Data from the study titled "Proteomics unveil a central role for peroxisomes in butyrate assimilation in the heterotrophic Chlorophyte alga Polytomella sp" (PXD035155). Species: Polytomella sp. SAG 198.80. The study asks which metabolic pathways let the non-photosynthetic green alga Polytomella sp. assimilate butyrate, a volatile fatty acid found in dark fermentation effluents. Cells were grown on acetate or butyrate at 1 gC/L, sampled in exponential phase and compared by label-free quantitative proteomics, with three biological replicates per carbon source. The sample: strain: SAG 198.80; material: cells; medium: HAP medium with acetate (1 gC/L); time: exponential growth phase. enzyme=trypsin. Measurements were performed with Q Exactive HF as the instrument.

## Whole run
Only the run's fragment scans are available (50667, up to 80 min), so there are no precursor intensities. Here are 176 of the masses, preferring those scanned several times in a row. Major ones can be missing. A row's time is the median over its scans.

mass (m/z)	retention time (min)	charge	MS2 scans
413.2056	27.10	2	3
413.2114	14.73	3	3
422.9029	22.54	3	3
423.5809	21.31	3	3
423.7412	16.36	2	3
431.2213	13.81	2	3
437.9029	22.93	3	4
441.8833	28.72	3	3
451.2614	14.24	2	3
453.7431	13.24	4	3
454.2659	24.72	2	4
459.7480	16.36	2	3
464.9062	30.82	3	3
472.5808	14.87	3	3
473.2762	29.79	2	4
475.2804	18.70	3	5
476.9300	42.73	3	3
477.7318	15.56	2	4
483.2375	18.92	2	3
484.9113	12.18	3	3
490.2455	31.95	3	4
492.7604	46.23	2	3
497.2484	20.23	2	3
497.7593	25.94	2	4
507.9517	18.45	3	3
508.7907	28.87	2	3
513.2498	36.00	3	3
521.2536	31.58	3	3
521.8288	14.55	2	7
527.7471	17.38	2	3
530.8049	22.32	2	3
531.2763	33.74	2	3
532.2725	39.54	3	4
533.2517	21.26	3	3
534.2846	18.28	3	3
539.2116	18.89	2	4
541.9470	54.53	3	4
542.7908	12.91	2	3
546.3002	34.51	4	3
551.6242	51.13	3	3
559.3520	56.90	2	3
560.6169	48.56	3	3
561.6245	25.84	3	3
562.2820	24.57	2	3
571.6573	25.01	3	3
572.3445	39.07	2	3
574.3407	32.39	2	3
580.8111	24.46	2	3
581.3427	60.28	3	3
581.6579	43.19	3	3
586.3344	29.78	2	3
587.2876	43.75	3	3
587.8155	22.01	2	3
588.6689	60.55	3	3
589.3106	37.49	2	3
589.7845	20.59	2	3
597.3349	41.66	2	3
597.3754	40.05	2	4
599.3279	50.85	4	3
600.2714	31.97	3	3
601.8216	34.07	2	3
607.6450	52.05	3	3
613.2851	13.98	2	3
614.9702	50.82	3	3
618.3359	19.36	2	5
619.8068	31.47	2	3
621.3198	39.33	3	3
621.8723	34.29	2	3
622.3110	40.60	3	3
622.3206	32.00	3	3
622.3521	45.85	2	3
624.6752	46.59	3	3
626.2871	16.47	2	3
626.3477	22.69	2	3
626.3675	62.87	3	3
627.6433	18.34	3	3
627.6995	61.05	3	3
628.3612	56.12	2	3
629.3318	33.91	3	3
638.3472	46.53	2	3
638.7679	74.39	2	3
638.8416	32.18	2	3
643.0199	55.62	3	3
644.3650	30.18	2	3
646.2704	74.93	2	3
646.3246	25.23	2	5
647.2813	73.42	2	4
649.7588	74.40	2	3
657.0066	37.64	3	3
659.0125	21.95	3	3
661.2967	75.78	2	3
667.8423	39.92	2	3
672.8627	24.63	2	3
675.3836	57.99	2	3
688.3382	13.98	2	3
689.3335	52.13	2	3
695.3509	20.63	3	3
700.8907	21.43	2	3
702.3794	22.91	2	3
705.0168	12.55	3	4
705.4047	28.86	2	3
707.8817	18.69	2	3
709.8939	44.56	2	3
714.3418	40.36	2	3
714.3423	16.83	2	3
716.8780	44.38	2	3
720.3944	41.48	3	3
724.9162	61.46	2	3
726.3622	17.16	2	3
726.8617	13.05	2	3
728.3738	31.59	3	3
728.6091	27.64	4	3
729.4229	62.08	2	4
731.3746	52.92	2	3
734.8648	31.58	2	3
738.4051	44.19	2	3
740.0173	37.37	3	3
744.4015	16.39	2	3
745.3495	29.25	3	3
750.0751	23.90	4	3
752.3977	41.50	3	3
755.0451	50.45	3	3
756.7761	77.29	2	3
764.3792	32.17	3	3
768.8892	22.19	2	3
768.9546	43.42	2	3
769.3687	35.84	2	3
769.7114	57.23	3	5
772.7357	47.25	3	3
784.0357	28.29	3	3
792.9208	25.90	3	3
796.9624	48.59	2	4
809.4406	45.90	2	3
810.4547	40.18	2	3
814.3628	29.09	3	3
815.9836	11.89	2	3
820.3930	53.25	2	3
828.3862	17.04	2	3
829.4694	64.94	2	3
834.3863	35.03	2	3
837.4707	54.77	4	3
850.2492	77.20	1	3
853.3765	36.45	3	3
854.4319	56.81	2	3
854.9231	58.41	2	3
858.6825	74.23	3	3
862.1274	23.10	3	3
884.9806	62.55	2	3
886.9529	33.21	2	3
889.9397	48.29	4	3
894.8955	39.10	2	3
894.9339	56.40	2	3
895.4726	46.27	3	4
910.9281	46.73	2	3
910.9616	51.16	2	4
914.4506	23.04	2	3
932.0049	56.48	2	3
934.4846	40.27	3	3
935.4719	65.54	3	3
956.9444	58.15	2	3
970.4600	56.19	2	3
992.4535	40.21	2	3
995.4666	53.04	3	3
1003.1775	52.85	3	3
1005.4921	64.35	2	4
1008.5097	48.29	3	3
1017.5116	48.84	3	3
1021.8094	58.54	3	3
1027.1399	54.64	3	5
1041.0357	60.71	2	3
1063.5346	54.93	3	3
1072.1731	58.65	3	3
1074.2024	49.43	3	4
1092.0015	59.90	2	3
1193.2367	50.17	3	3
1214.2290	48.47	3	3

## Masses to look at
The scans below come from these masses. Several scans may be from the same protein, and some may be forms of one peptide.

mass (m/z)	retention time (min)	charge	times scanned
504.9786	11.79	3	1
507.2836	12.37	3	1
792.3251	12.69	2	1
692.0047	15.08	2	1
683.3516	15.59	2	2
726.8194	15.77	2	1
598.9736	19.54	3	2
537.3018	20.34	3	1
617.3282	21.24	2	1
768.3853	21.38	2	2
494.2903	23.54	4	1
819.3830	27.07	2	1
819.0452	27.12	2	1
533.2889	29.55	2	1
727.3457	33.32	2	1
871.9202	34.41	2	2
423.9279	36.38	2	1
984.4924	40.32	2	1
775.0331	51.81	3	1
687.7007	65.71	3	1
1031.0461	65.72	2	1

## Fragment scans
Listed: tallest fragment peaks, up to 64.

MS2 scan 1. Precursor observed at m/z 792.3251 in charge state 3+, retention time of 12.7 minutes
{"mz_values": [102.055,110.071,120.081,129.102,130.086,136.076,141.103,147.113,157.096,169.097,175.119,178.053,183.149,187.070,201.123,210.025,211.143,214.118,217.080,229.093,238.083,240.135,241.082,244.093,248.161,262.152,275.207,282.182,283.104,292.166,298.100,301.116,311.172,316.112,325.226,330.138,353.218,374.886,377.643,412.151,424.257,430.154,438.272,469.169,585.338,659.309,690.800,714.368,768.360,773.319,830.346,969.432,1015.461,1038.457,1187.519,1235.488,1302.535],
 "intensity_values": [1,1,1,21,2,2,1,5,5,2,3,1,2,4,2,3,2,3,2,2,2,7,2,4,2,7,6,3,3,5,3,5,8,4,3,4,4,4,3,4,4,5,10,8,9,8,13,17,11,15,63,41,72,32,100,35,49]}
What each peak is:
  102.055 immonium E
  120.081 immonium F
  129.102 a2
  130.086 y1-NH3
  136.076 immonium Y
  147.113 y1
  157.096 b2
  187.070 int. GE
  214.118 b3
  229.093 int. GGGG
  244.093 int. GGE
  275.207 y2
  292.166 int. YK
  298.100 int. GEE-H2O
  301.116 int. GGGE
  316.112 int. GEE
  438.272 y3
  585.338 y4
  714.368 y5
  773.319 y14²⁺
  830.346 y16²⁺
  1015.461 y8
  1187.519 y10
  1302.535 y11
Leading candidate: GVGGGEEEGGGGEDGDGEDEFYKK selected as M+1 - firm, 99%
Source protein: Sas10 C-terminal domain-containing protein (PPAR00522_LOCUS15839, A0A7S0VGJ1, Polytomella parva)

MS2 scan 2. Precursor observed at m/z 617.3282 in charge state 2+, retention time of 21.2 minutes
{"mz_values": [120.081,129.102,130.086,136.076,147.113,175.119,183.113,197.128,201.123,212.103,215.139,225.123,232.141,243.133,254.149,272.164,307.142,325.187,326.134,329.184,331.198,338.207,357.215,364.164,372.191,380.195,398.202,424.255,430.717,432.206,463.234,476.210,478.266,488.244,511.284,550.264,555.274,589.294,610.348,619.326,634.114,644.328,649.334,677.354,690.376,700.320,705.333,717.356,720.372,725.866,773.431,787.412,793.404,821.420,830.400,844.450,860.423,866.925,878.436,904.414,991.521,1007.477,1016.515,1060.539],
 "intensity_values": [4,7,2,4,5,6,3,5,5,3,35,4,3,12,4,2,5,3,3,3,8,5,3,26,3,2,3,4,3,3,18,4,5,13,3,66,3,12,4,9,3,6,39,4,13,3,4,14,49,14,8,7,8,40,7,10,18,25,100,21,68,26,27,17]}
What each peak is:
  129.102 y1-H2O
  130.086 y1-NH3
  147.113 y1
  215.139 a2
  225.123 b2-H2O
  243.133 b2
  307.142 y2
  338.207 b3-H2O
  357.215 int. AVSV
  364.164 y3
  430.717 y9-H2O²⁺
  463.234 y4
  550.264 y5
  649.334 y6
  720.372 y7
  821.420 y8
  860.423 y9-H2O
  878.436 y9
  991.521 y10
Leading candidate: EILGTAVSVGC(cam)K - firm, 99%
Source protein: 60S ribosomal protein L12 (PPAR00522_LOCUS17377, A0A7S0YN76, Polytomella parva)

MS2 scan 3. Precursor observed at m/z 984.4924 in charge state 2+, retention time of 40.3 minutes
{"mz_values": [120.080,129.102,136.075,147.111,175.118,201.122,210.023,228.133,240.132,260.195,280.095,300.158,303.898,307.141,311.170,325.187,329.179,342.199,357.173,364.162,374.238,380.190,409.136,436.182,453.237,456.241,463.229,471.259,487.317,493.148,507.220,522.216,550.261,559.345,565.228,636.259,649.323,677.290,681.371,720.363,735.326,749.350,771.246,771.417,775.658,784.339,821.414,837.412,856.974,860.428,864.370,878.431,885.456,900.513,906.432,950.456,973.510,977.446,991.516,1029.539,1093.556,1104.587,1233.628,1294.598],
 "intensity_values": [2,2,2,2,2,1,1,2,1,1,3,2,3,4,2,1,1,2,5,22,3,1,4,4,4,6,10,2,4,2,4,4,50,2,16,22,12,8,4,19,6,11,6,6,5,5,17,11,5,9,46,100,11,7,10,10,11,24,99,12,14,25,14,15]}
Compared with scan 2, the neutral mass is about 734.33 Da heavier. Recurring here: that scan's y3, y4, y5, y6, y7, y8, y9 and y10. Moved by the same mass: scan 2's b2 to 977.446 (b9 here).
What each peak is:
  129.102 y1-H2O
  147.111 y1
  201.122 a2
  228.133 int. AGV
  280.095 int. C(triox)K
  307.141 y2
  329.179 a4
  357.173 b4
  364.162 y3
  409.136 int. C(triox)KE
  436.182 int. GVC(triox)K
  456.241 b5
  463.229 y4
  522.216 int. C(triox)KEI
  550.261 y5
  649.323 y6
  681.371 y13²⁺
  720.363 y7
  735.326 b7
  821.414 y8
  860.428 y9-H2O
  864.370 b8
  878.431 y9
  973.510 y10-H2O
  977.446 b9
  991.516 y10
Leading candidate: DLAGVC(triox)KEILGTAVSVGC(cam)K - tentative, 55% or another sequence or form - tentative, 45%
Source protein: 60S ribosomal protein L12 (PPAR00522_LOCUS17377, A0A7S0YN76, Polytomella parva), if the peptide is right

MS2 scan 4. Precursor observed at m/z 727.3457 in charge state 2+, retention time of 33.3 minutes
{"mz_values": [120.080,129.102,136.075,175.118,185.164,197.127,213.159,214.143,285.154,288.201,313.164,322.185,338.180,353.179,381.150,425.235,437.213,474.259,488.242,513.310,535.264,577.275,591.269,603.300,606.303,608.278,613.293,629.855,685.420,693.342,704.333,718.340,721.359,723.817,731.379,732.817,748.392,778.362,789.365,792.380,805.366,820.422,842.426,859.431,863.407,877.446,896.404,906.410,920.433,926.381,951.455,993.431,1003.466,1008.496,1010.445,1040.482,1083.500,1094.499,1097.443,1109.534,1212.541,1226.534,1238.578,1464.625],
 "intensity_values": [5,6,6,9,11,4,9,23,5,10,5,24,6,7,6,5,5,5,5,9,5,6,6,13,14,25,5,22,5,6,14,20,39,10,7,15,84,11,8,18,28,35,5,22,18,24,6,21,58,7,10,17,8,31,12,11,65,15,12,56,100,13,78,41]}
What each peak is:
  136.075 immonium Y
  175.118 y1
  353.179 b3-H2O
  535.264 y5
  591.269 b5
  606.303 y6
  718.340 parent-H2O²⁺
  792.380 y7
  863.407 y8
  920.433 y9
  1083.500 y10
  1212.541 y11
Leading candidate: QIEYGAWAMAASR - firm, 99%
Source protein: Uncharacterized protein (PPAR00522_LOCUS21968, A0A7S0VWS2, Polytomella parva)

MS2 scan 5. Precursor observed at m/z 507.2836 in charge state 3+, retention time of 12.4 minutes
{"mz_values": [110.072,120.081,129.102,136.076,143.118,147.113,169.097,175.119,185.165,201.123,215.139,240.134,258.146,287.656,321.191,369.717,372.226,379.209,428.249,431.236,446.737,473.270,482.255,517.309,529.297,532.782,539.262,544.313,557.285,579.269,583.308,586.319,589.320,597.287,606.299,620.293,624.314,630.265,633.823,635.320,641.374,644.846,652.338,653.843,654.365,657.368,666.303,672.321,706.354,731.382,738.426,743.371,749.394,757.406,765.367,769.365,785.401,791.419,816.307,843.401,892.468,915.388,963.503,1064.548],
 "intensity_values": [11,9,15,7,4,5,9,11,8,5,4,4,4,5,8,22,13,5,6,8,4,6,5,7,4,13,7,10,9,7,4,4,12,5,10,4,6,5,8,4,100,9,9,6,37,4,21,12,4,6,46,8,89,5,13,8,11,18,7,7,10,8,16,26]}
What each peak is:
  110.072 immonium H
  175.119 y1
  185.165 a2
  372.226 y3-NH3
  379.209 int. HQI
  446.737 y7²⁺
  482.255 y8²⁺
  517.309 y4
  532.782 y9²⁺
  557.285 b10-NH3²⁺
  589.320 y10²⁺
  644.846 y11-H2O²⁺
  653.843 y11²⁺
  654.365 y5
  791.419 y6
  892.468 y7
  963.503 y8
  1064.548 y9
Leading candidate: VLELTATHHQITR selected as M+1 - firm, 99%
Source protein: DNA helicase (PPAR00522_LOCUS14774, A0A7S0YK23, Polytomella parva)

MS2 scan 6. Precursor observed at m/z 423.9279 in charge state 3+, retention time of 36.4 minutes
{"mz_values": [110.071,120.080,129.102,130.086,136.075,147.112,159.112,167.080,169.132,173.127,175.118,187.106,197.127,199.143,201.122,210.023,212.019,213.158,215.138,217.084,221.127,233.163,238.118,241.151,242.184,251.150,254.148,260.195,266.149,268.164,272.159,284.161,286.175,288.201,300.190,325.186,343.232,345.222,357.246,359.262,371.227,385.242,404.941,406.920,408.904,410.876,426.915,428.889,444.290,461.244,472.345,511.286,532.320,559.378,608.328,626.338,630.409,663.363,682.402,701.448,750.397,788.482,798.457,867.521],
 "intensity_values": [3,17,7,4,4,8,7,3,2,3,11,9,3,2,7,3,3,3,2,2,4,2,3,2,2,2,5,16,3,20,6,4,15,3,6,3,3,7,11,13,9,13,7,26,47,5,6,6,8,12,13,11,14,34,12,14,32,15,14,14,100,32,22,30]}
What each peak is:
  129.102 y1-H2O
  130.086 y1-NH3
  147.112 y1
  159.112 a2
  187.106 b2
  242.184 y2-H2O
  254.148 int. ASL-H2O
  260.195 y2
  266.149 int. VPS-H2O
  268.164 b3-H2O
  272.159 int. ASL
  284.161 int. VPS
  286.175 b3
  300.190 int. SLV
  357.246 a4
  359.262 y3
  371.227 int. ASLV
  385.242 b4
  472.345 y4
  559.378 y5
  630.409 y6
  701.448 y7
  788.482 y8
  867.521 y9-H2O
Leading candidate: VSVVPSAASLVIK - firm, 99%
Source protein: 60S ribosomal protein L12 (PPAR00522_LOCUS17377, A0A7S0YN76, Polytomella parva)

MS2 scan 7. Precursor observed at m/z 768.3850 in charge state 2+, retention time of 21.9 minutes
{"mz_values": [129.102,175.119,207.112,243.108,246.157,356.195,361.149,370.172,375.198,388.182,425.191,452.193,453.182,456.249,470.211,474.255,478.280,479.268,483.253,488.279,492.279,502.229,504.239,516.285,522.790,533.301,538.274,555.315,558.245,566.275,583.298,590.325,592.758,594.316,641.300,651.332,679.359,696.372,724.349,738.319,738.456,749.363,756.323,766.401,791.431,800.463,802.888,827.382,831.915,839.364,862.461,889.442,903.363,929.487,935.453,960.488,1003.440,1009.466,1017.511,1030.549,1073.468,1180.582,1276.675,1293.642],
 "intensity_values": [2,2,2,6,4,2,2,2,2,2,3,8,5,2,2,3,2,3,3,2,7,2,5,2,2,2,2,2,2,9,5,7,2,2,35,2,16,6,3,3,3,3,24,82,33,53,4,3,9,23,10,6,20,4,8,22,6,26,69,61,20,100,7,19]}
What each peak is:
  175.119 y1
  243.108 b3
  356.195 b4
  502.229 b5-NH3
  516.285 y5-NH3
  533.301 y5
  590.325 y6
  800.463 y8
  960.488 y9
  1017.511 y10
  1180.582 y11
  1293.642 y12
Leading candidate: GGQIYGC(cam)PIGGTISR - firm, 99%
Source protein: proteasome endopeptidase complex (PPAR00522_LOCUS1389, A0A7S0UK46, Polytomella parva)

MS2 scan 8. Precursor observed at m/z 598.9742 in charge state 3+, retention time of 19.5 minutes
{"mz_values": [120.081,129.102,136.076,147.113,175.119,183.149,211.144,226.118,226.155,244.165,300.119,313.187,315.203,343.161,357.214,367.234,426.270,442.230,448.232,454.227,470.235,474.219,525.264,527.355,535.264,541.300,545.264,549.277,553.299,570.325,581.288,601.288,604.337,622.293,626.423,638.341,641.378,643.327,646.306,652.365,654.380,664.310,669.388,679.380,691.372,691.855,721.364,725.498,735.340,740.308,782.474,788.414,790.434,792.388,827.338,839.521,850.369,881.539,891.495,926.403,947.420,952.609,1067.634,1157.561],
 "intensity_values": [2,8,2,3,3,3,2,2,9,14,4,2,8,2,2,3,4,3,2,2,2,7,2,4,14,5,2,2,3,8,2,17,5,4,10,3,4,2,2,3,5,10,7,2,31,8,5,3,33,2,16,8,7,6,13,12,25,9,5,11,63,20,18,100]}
What each peak is:
  175.119 y1
  183.149 a2
  211.144 b2
  226.155 int. PK
  300.119 int. PSD
  448.232 y3
  474.219 y8²⁺
  525.264 int. PSDPK
  535.264 y4
  638.341 b6
  643.327 y11²⁺
  646.306 y5-H2O
  664.310 y5
  691.855 y12²⁺
  735.340 y6
  850.369 y7
  947.420 y8
  1157.561 y10
Leading candidate: LPSDPKPLPDAESIC(cam)R - firm, 99%
Source protein: Uncharacterized protein (PPAR00522_LOCUS21968, A0A7S0VWS2, Polytomella parva)

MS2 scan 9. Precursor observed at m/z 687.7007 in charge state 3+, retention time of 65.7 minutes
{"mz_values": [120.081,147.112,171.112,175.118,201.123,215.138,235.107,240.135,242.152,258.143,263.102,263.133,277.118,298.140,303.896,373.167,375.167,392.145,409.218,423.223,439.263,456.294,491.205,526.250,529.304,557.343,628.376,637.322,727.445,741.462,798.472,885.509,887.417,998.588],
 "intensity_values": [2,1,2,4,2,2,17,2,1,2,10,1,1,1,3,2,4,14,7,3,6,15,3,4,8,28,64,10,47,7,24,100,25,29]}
What each peak is:
  120.081 immonium F
  171.112 int. IG
  175.118 y1
  201.123 int. SI
  235.107 a2
  240.135 int. SIG-H2O
  258.143 int. SIG
  263.102 b2
  277.118 int. FE
  392.145 b3
  439.263 y4-NH3
  456.294 y4
  491.205 b4
  557.343 y5
  628.376 y6
  727.445 y7
  798.472 y8
  885.509 y9
  998.588 y10
Leading candidate: DFEVDSIGSILSAVATPALR - firm, 99%
Source protein: Uncharacterized protein (PPAR00522_LOCUS21968, A0A7S0VWS2, Polytomella parva)

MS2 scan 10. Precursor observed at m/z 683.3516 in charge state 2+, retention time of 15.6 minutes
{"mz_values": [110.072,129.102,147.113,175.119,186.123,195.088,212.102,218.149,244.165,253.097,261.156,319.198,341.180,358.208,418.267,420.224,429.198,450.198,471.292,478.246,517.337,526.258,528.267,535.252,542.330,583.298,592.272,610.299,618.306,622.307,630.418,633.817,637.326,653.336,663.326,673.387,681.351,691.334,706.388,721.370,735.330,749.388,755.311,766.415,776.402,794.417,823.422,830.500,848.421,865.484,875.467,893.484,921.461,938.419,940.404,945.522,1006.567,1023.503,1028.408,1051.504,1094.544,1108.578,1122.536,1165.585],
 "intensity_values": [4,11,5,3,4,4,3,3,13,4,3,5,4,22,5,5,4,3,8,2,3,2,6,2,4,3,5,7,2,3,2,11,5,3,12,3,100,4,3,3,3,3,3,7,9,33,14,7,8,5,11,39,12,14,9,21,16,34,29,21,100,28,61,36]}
What each peak is: no assignments
Leading candidate: unknown

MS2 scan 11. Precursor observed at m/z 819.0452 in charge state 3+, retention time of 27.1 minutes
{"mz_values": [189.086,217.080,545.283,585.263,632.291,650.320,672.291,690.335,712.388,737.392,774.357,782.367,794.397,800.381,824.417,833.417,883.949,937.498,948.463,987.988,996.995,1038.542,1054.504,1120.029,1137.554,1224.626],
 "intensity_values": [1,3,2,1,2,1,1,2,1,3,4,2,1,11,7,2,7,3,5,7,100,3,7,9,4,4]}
What each peak is:
  189.086 a2
  217.080 b2
  737.392 y7
  824.417 y8
  833.417 y15²⁺
  883.949 y16²⁺
  937.498 y9
  948.463 y17²⁺
  987.988 y18-H2O²⁺
  996.995 y18²⁺
  1038.542 y10
  1054.504 y19²⁺
  1120.029 y20²⁺
Leading candidate: SEMDPETNEREVTLSGTYGALR - good, 90%
Source protein: K Homology domain-containing protein (PPAR00522_LOCUS8358, A0A7S0UXS2, Polytomella parva)

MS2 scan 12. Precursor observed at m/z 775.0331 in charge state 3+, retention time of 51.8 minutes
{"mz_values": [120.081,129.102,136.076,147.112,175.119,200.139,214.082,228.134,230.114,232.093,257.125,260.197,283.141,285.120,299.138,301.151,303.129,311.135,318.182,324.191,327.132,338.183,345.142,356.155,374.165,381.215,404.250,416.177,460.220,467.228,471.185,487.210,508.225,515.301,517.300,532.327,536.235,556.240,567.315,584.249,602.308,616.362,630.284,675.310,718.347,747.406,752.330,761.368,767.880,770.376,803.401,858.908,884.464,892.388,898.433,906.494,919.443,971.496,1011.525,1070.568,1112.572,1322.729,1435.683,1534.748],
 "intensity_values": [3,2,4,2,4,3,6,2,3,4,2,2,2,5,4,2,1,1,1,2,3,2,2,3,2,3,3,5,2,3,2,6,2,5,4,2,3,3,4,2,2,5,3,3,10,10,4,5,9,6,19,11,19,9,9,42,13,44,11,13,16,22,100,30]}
What each peak is:
  129.102 y1-H2O
  136.076 immonium Y
  147.112 y1
  214.082 b3-H2O
  230.114 int. TQ
  232.093 b3
  260.197 y2
  283.141 int. TQA-H2O
  285.120 b4-H2O
  301.151 int. TQA
  303.129 b4
  327.132 int. DTQ-H2O
  345.142 int. DTQ
  356.155 b5-H2O
  374.165 b5
  416.177 int. ADTQ
  471.185 b6-H2O
  517.300 y4
  616.362 y5
  718.347 y12²⁺
  747.406 y6
  767.880 y13²⁺
  803.401 y14²⁺
  858.908 y15-NH3²⁺
  884.464 y7
  971.496 y8
  1070.568 y9
  1435.683 y12
  1534.748 y13
Leading candidate: SGSAADTQAVSDYVSHMVEQLK - firm, 99%
Source protein: proteasome endopeptidase complex (PPAR00522_LOCUS1389, A0A7S0UK46, Polytomella parva)

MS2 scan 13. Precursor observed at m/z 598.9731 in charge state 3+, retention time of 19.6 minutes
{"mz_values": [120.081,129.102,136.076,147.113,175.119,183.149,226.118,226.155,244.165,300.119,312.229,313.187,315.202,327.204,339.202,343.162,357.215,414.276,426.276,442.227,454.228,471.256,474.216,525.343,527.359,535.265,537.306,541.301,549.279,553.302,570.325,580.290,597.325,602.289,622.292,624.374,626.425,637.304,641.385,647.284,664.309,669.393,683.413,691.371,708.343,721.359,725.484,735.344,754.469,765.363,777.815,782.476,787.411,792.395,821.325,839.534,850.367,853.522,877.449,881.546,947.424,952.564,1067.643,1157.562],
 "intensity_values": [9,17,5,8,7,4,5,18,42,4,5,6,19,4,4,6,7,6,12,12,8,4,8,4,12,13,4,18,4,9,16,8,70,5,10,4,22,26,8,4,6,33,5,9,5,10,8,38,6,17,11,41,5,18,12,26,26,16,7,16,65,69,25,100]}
The same precursor as scan 8 and at about the same time. Recurring here: scan 8's y1, y4, y5, y6, y7, y8, y8²⁺ and y10.
What each peak is:
  175.119 y1
  183.149 a2
  300.119 int. PSD
  474.216 y8²⁺
  535.265 y4
  647.284 y5-NH3
  664.309 y5
  735.344 y6
  850.367 y7
  947.424 y8
  1157.562 y10
Leading candidate: LPSDPKPLPDAESIC(cam)R - good, 90%
Source protein: Uncharacterized protein (PPAR00522_LOCUS21968, A0A7S0VWS2, Polytomella parva)

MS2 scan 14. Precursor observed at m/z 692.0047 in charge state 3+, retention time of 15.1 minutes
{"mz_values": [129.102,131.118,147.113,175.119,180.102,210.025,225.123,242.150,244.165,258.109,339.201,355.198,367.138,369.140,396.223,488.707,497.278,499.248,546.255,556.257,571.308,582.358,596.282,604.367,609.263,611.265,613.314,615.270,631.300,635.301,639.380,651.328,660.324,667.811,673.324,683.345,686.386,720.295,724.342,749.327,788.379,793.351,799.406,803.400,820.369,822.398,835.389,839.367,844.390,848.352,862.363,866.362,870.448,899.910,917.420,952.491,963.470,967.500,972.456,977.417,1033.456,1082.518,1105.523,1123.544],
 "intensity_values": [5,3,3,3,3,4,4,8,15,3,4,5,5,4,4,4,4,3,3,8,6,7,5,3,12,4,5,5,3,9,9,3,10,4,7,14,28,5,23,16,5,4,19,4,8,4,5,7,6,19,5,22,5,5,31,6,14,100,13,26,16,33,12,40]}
What each peak is:
  129.102 y1-H2O
  147.113 y1
  225.123 b2-NH3
  242.150 b2
  244.165 y2
  339.201 int. PLQ
  355.198 y3-NH3
  396.223 int. GPLQ
  499.248 b4
  582.358 y5
  596.282 int. PAC(cam)GPL
  639.380 y6
  724.342 b6-NH3
  788.379 y14²⁺
  799.406 y7
  870.448 y8
  967.500 y9
  972.456 y17-NH3²⁺
  1082.518 y10
Leading candidate: IQEQLENHDPAC(cam)GPLQPK - firm, 99%
Source protein: Uncharacterized protein (PPAR00522_LOCUS21968, A0A7S0VWS2, Polytomella parva)

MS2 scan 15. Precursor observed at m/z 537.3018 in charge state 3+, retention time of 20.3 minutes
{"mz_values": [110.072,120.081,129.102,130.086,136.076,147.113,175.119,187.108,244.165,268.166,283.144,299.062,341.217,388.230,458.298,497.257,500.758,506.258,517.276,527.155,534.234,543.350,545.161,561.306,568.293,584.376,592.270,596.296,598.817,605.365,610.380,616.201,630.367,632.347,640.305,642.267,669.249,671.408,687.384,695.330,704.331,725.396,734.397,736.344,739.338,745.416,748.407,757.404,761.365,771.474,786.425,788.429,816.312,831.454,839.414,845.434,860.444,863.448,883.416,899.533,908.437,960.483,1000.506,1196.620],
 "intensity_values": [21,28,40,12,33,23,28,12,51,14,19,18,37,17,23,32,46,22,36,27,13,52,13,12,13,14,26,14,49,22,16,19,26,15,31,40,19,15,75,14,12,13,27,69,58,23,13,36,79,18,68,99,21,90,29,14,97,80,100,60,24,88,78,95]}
What each peak is:
  110.072 immonium H
  120.081 immonium F
  129.102 y1-H2O
  130.086 y1-NH3
  147.113 y1
  458.298 y4
  500.758 y8²⁺
  568.293 b10-NH3²⁺
  592.270 int. PVHEE
  598.817 y10²⁺
  605.365 y5
  734.397 y6
  739.338 int. PVHEEF
  845.434 y7-H2O
  863.448 y7
  1000.506 y8
  1196.620 y10
Leading candidate: KSVVPVHEEFPTLK - firm, 99%
Source protein: Uncharacterized protein (PPAR00522_LOCUS15023, A0A7S0YKC3, Polytomella parva)

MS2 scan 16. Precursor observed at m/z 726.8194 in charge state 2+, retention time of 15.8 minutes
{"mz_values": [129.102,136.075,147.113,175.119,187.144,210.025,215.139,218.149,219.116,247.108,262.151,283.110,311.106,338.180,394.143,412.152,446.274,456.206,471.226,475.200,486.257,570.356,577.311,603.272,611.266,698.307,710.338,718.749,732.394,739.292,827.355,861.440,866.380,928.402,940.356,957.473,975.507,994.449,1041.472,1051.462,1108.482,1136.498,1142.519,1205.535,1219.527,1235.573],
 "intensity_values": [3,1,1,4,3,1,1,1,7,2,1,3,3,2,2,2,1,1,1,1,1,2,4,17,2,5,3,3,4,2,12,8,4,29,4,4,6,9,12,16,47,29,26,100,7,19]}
What each peak is:
  136.075 immonium Y
  175.119 y1
  247.108 b2-CH4SO
  283.110 a2
  311.106 b2
  338.180 y2
  394.143 b3-H2O
  412.152 b3
  698.307 y6
  827.355 y7
  928.402 y8
  1041.472 y9
  1142.519 y10
Leading candidate: M(ox)YTLTESGSEYR - firm, 99%
Source protein: proteasome endopeptidase complex (PPAR00522_LOCUS1389, A0A7S0UK46, Polytomella parva)

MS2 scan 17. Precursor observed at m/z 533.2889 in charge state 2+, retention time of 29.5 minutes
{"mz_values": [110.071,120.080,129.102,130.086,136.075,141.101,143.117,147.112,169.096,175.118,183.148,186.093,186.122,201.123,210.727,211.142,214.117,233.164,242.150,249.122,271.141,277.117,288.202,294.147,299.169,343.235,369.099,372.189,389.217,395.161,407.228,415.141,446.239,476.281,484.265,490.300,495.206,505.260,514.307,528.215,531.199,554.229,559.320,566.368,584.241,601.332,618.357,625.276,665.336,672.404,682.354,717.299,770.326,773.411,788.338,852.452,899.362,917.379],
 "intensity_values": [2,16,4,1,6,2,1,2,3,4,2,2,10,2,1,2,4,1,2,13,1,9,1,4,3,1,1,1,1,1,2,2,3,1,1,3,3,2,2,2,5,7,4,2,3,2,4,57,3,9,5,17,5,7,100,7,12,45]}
What each peak is:
  120.080 immonium F
  129.102 y1-H2O
  130.086 y1-NH3
  147.112 y1
  186.122 a2
  214.117 b2
  271.141 b3
  277.117 y2-NH3
  294.147 y2
  389.217 y3-H2O
  407.228 y3
  490.300 y4-CH4SO
  618.357 y5-CH4SO
  665.336 y5-NH3
  682.354 y5
  852.452 y7
Leading candidate: NVGIQFLM(ox)K - firm, 99%
Source protein: Uncharacterized protein (PPAR00522_LOCUS15023, A0A7S0YKC3, Polytomella parva)

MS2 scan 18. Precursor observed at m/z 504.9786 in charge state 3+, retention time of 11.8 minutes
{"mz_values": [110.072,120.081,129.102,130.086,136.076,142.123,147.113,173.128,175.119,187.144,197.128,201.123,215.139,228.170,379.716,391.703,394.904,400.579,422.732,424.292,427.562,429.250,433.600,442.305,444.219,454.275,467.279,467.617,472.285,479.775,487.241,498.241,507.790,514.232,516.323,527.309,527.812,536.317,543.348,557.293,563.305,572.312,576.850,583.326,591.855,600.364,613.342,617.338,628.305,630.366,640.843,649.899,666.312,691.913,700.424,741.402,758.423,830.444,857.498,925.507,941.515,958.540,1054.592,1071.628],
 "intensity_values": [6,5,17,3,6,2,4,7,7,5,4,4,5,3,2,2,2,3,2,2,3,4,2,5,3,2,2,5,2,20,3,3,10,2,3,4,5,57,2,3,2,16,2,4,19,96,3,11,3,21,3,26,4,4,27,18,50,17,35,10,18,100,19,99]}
What each peak is:
  129.102 y1-H2O
  130.086 y1-NH3
  147.113 y1
  187.144 a2
  197.128 b2-H2O
  201.123 y2-NH3
  215.139 b2
  228.170 int. VK
  379.716 y6²⁺
  400.579 y10³⁺
  424.292 b4-H2O
  429.250 y7²⁺
  433.600 y11³⁺
  442.305 b4
  479.775 y8²⁺
  516.323 y4
  527.309 y9-H2O²⁺
  527.812 y9-H2O²⁺ isotope
  536.317 y9²⁺
  591.855 y10-NH3²⁺
  600.364 y10²⁺
  613.342 y5-NH3
  630.366 y5
  649.899 y11²⁺
  691.913 y12-NH3²⁺
  700.424 y12²⁺
  741.402 y6-NH3
  758.423 y6
  857.498 y7
  941.515 y8-NH3
  958.540 y8
  1054.592 y9-NH3
  1071.628 y9
Leading candidate: ITVKLTVQNR(me)QAK - good, 85% or another sequence or form - speculative, 15%
Source protein: 60S ribosomal protein L12 (PPAR00522_LOCUS17377, A0A7S0YN76, Polytomella parva)

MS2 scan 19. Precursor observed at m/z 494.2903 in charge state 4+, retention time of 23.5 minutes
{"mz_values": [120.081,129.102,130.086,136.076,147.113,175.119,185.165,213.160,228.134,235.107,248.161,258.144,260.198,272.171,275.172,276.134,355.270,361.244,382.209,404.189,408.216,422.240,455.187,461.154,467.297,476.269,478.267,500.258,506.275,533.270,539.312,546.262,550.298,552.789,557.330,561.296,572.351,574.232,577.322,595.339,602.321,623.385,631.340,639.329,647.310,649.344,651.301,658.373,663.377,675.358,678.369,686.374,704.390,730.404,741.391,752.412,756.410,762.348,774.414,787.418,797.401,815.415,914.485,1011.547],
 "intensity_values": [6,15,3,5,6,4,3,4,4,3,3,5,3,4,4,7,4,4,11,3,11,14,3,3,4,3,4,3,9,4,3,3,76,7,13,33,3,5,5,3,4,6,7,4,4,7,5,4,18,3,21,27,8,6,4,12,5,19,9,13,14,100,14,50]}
What each peak is:
  129.102 y1-H2O
  130.086 y1-NH3
  147.113 y1
  185.165 int. LV-CO
  213.160 int. LV
  228.134 int. IN
  248.161 y2
  361.244 y3
  382.209 int. PGIN
  408.216 y7²⁺
  455.187 int. HTTD
  476.269 y4
  506.275 y9²⁺
  561.296 y10-H2O²⁺
  577.322 y5
  623.385 b6
  678.369 y6
  815.415 y7
  914.485 y8
  1011.547 y9
Leading candidate: LKPGINLVQPVHTTDLTK - firm, 99%
Source protein: Uncharacterized protein (PPAR00522_LOCUS21968, A0A7S0VWS2, Polytomella parva)
Probable second peptide in the scan: KLLTDDEIGAFQK (3+), giving y2 275.172, b3 355.270, y3 422.240, y5 550.298, y6 663.377, b6 686.374

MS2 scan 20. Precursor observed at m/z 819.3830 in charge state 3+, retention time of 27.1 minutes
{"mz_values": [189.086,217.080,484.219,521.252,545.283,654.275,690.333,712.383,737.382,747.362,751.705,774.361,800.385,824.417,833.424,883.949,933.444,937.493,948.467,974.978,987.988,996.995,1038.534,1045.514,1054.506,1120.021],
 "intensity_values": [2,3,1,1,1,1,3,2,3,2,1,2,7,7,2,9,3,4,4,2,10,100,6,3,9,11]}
What each peak is:
  189.086 a2
  217.080 b2
  737.382 y7
  824.417 y8
  833.424 y15²⁺
  883.949 y16²⁺
  937.493 y9
  948.467 y17²⁺
  987.988 y18-H2O²⁺
  996.995 y18²⁺
  1038.534 y10
  1045.514 y19-H2O²⁺
  1054.506 y19²⁺
  1120.021 y20²⁺
Leading candidate: SEMDPETNEREVTLSGTYGALR selected as M+1 - good, 90%
Source protein: K Homology domain-containing protein (PPAR00522_LOCUS8358, A0A7S0UXS2, Polytomella parva)

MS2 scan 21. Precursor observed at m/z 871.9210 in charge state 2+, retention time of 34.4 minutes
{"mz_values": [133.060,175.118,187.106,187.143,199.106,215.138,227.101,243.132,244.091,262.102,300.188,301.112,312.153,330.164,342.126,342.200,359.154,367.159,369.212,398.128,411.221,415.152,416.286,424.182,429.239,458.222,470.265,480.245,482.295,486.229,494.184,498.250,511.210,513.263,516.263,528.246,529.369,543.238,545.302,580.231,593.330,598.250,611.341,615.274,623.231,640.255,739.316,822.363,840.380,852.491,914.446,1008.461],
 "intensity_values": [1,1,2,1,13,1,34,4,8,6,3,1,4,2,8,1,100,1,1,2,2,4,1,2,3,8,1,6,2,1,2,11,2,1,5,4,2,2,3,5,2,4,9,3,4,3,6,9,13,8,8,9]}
What each peak is:
  133.060 y1
  187.106 b2
  199.106 int. PE-CO
  215.138 int. IE-CO
  227.101 int. PE
  243.132 int. IE
  244.091 y2-H2O
  262.102 y2
  300.188 b3
  301.112 int. NGE
  312.153 int. IES-H2O
  330.164 int. IES
  342.126 y3-NH3
  342.200 int. VIE
  359.154 y3
  411.221 b4-H2O
  415.152 int. NNGE
  458.222 y4
  498.250 b5-H2O
  516.263 b5
  611.341 b6-H2O
  914.446 b9
Leading candidate: SVIESINNGEIEVPEN - firm, 99%
Source protein: 60S ribosomal protein L12 (PPAR00522_LOCUS17377, A0A7S0YN76, Polytomella parva)

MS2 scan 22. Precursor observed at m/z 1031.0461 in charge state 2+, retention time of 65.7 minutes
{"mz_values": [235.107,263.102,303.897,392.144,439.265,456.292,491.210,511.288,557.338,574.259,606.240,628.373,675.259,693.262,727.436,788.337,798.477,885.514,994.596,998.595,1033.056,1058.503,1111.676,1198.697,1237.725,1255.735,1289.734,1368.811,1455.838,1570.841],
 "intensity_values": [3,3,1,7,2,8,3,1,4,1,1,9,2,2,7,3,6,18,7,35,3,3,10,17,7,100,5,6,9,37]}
The same neutral mass as scan 9, in a different charge state and at about the same time. Recurring here: scan 9's b4, y4, y5, y6, y7, y8, y9 and y10.
What each peak is:
  235.107 a2
  263.102 b2
  392.144 b3
  439.265 y4-NH3
  456.292 y4
  491.210 b4
  557.338 y5
  606.240 b5
  628.373 y6
  675.259 b6-H2O
  693.262 b6
  727.436 y7
  788.337 b7-H2O
  798.477 y8
  885.514 y9
  998.595 y10
  1111.676 y11
  1198.697 y12
  1237.725 y13-H2O
  1255.735 y13
  1368.811 y14
  1455.838 y15
  1570.841 y16
Leading candidate: DFEVDSIGSILSAVATPALR - firm, 99%
Source protein: Uncharacterized protein (PPAR00522_LOCUS21968, A0A7S0VWS2, Polytomella parva)

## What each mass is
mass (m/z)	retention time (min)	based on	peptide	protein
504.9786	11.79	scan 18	ITVKLTVQNR(me)QAK	60S ribosomal protein L12 (A0A7S0YN76)
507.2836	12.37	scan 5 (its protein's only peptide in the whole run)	VLELTATHHQITR selected as M+1	DNA helicase (A0A7S0YK23) (rests on one peptide)
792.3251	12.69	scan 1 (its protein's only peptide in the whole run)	GVGGGEEEGGGGEDGDGEDEFYKK selected as M+1	Sas10 C-terminal domain-containing protein (A0A7S0VGJ1) (rests on one peptide)
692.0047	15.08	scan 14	IQEQLENHDPAC(cam)GPLQPK	Uncharacterized protein (A0A7S0VWS2)
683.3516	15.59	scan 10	unknown	-
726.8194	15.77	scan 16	M(ox)YTLTESGSEYR	proteasome endopeptidase complex (A0A7S0UK46)
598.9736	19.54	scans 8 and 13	LPSDPKPLPDAESIC(cam)R	Uncharacterized protein (A0A7S0VWS2)
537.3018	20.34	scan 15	KSVVPVHEEFPTLK	Uncharacterized protein (A0A7S0YKC3)
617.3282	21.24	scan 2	EILGTAVSVGC(cam)K	60S ribosomal protein L12 (A0A7S0YN76)
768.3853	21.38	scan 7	GGQIYGC(cam)PIGGTISR	proteasome endopeptidase complex (A0A7S0UK46)
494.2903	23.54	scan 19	LKPGINLVQPVHTTDLTK	Uncharacterized protein (A0A7S0VWS2)
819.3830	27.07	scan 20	SEMDPETNEREVTLSGTYGALR selected as M+1	K Homology domain-containing protein (A0A7S0UXS2)
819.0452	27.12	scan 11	SEMDPETNEREVTLSGTYGALR	K Homology domain-containing protein (A0A7S0UXS2)
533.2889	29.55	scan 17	NVGIQFLM(ox)K	Uncharacterized protein (A0A7S0YKC3)
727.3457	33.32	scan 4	QIEYGAWAMAASR	Uncharacterized protein (A0A7S0VWS2)
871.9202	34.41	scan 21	SVIESINNGEIEVPEN	60S ribosomal protein L12 (A0A7S0YN76)
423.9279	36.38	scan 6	VSVVPSAASLVIK	60S ribosomal protein L12 (A0A7S0YN76)
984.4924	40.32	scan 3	DLAGVC(triox)KEILGTAVSVGC(cam)K (uncertain)	60S ribosomal protein L12 (A0A7S0YN76), if the peptide is right
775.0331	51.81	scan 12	SGSAADTQAVSDYVSHMVEQLK	proteasome endopeptidase complex (A0A7S0UK46)
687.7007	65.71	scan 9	DFEVDSIGSILSAVATPALR	Uncharacterized protein (A0A7S0VWS2)
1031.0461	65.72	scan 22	DFEVDSIGSILSAVATPALR	Uncharacterized protein (A0A7S0VWS2)

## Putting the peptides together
- Scans 2, 6, 18 and 21: 4 peptides of 60S ribosomal protein L12 (PPAR00522_LOCUS17377, A0A7S0YN76, Polytomella parva). These scans cover residues 59-84, 132-143 and 151-166 of its 166 residues. Scan 3 may belong here too.
- Scans 4, 8, 9, 13, 14, 19 and 22: 5 peptides of Uncharacterized protein (PPAR00522_LOCUS21968, A0A7S0VWS2, Polytomella parva). These scans cover residues 58-75, 156-168, 274-289, 316-333 and 372-391 of its 527 residues.
- Scans 7, 12 and 16: 3 peptides of proteasome endopeptidase complex (PPAR00522_LOCUS1389, A0A7S0UK46, Polytomella parva). These scans cover residues 60-81, 122-136 and 190-201 of its 227 residues.
- Scans 15 and 17: 2 peptides of Uncharacterized protein (PPAR00522_LOCUS15023, A0A7S0YKC3, Polytomella parva). These scans cover residues 56-69 and 87-95 of its 298 residues.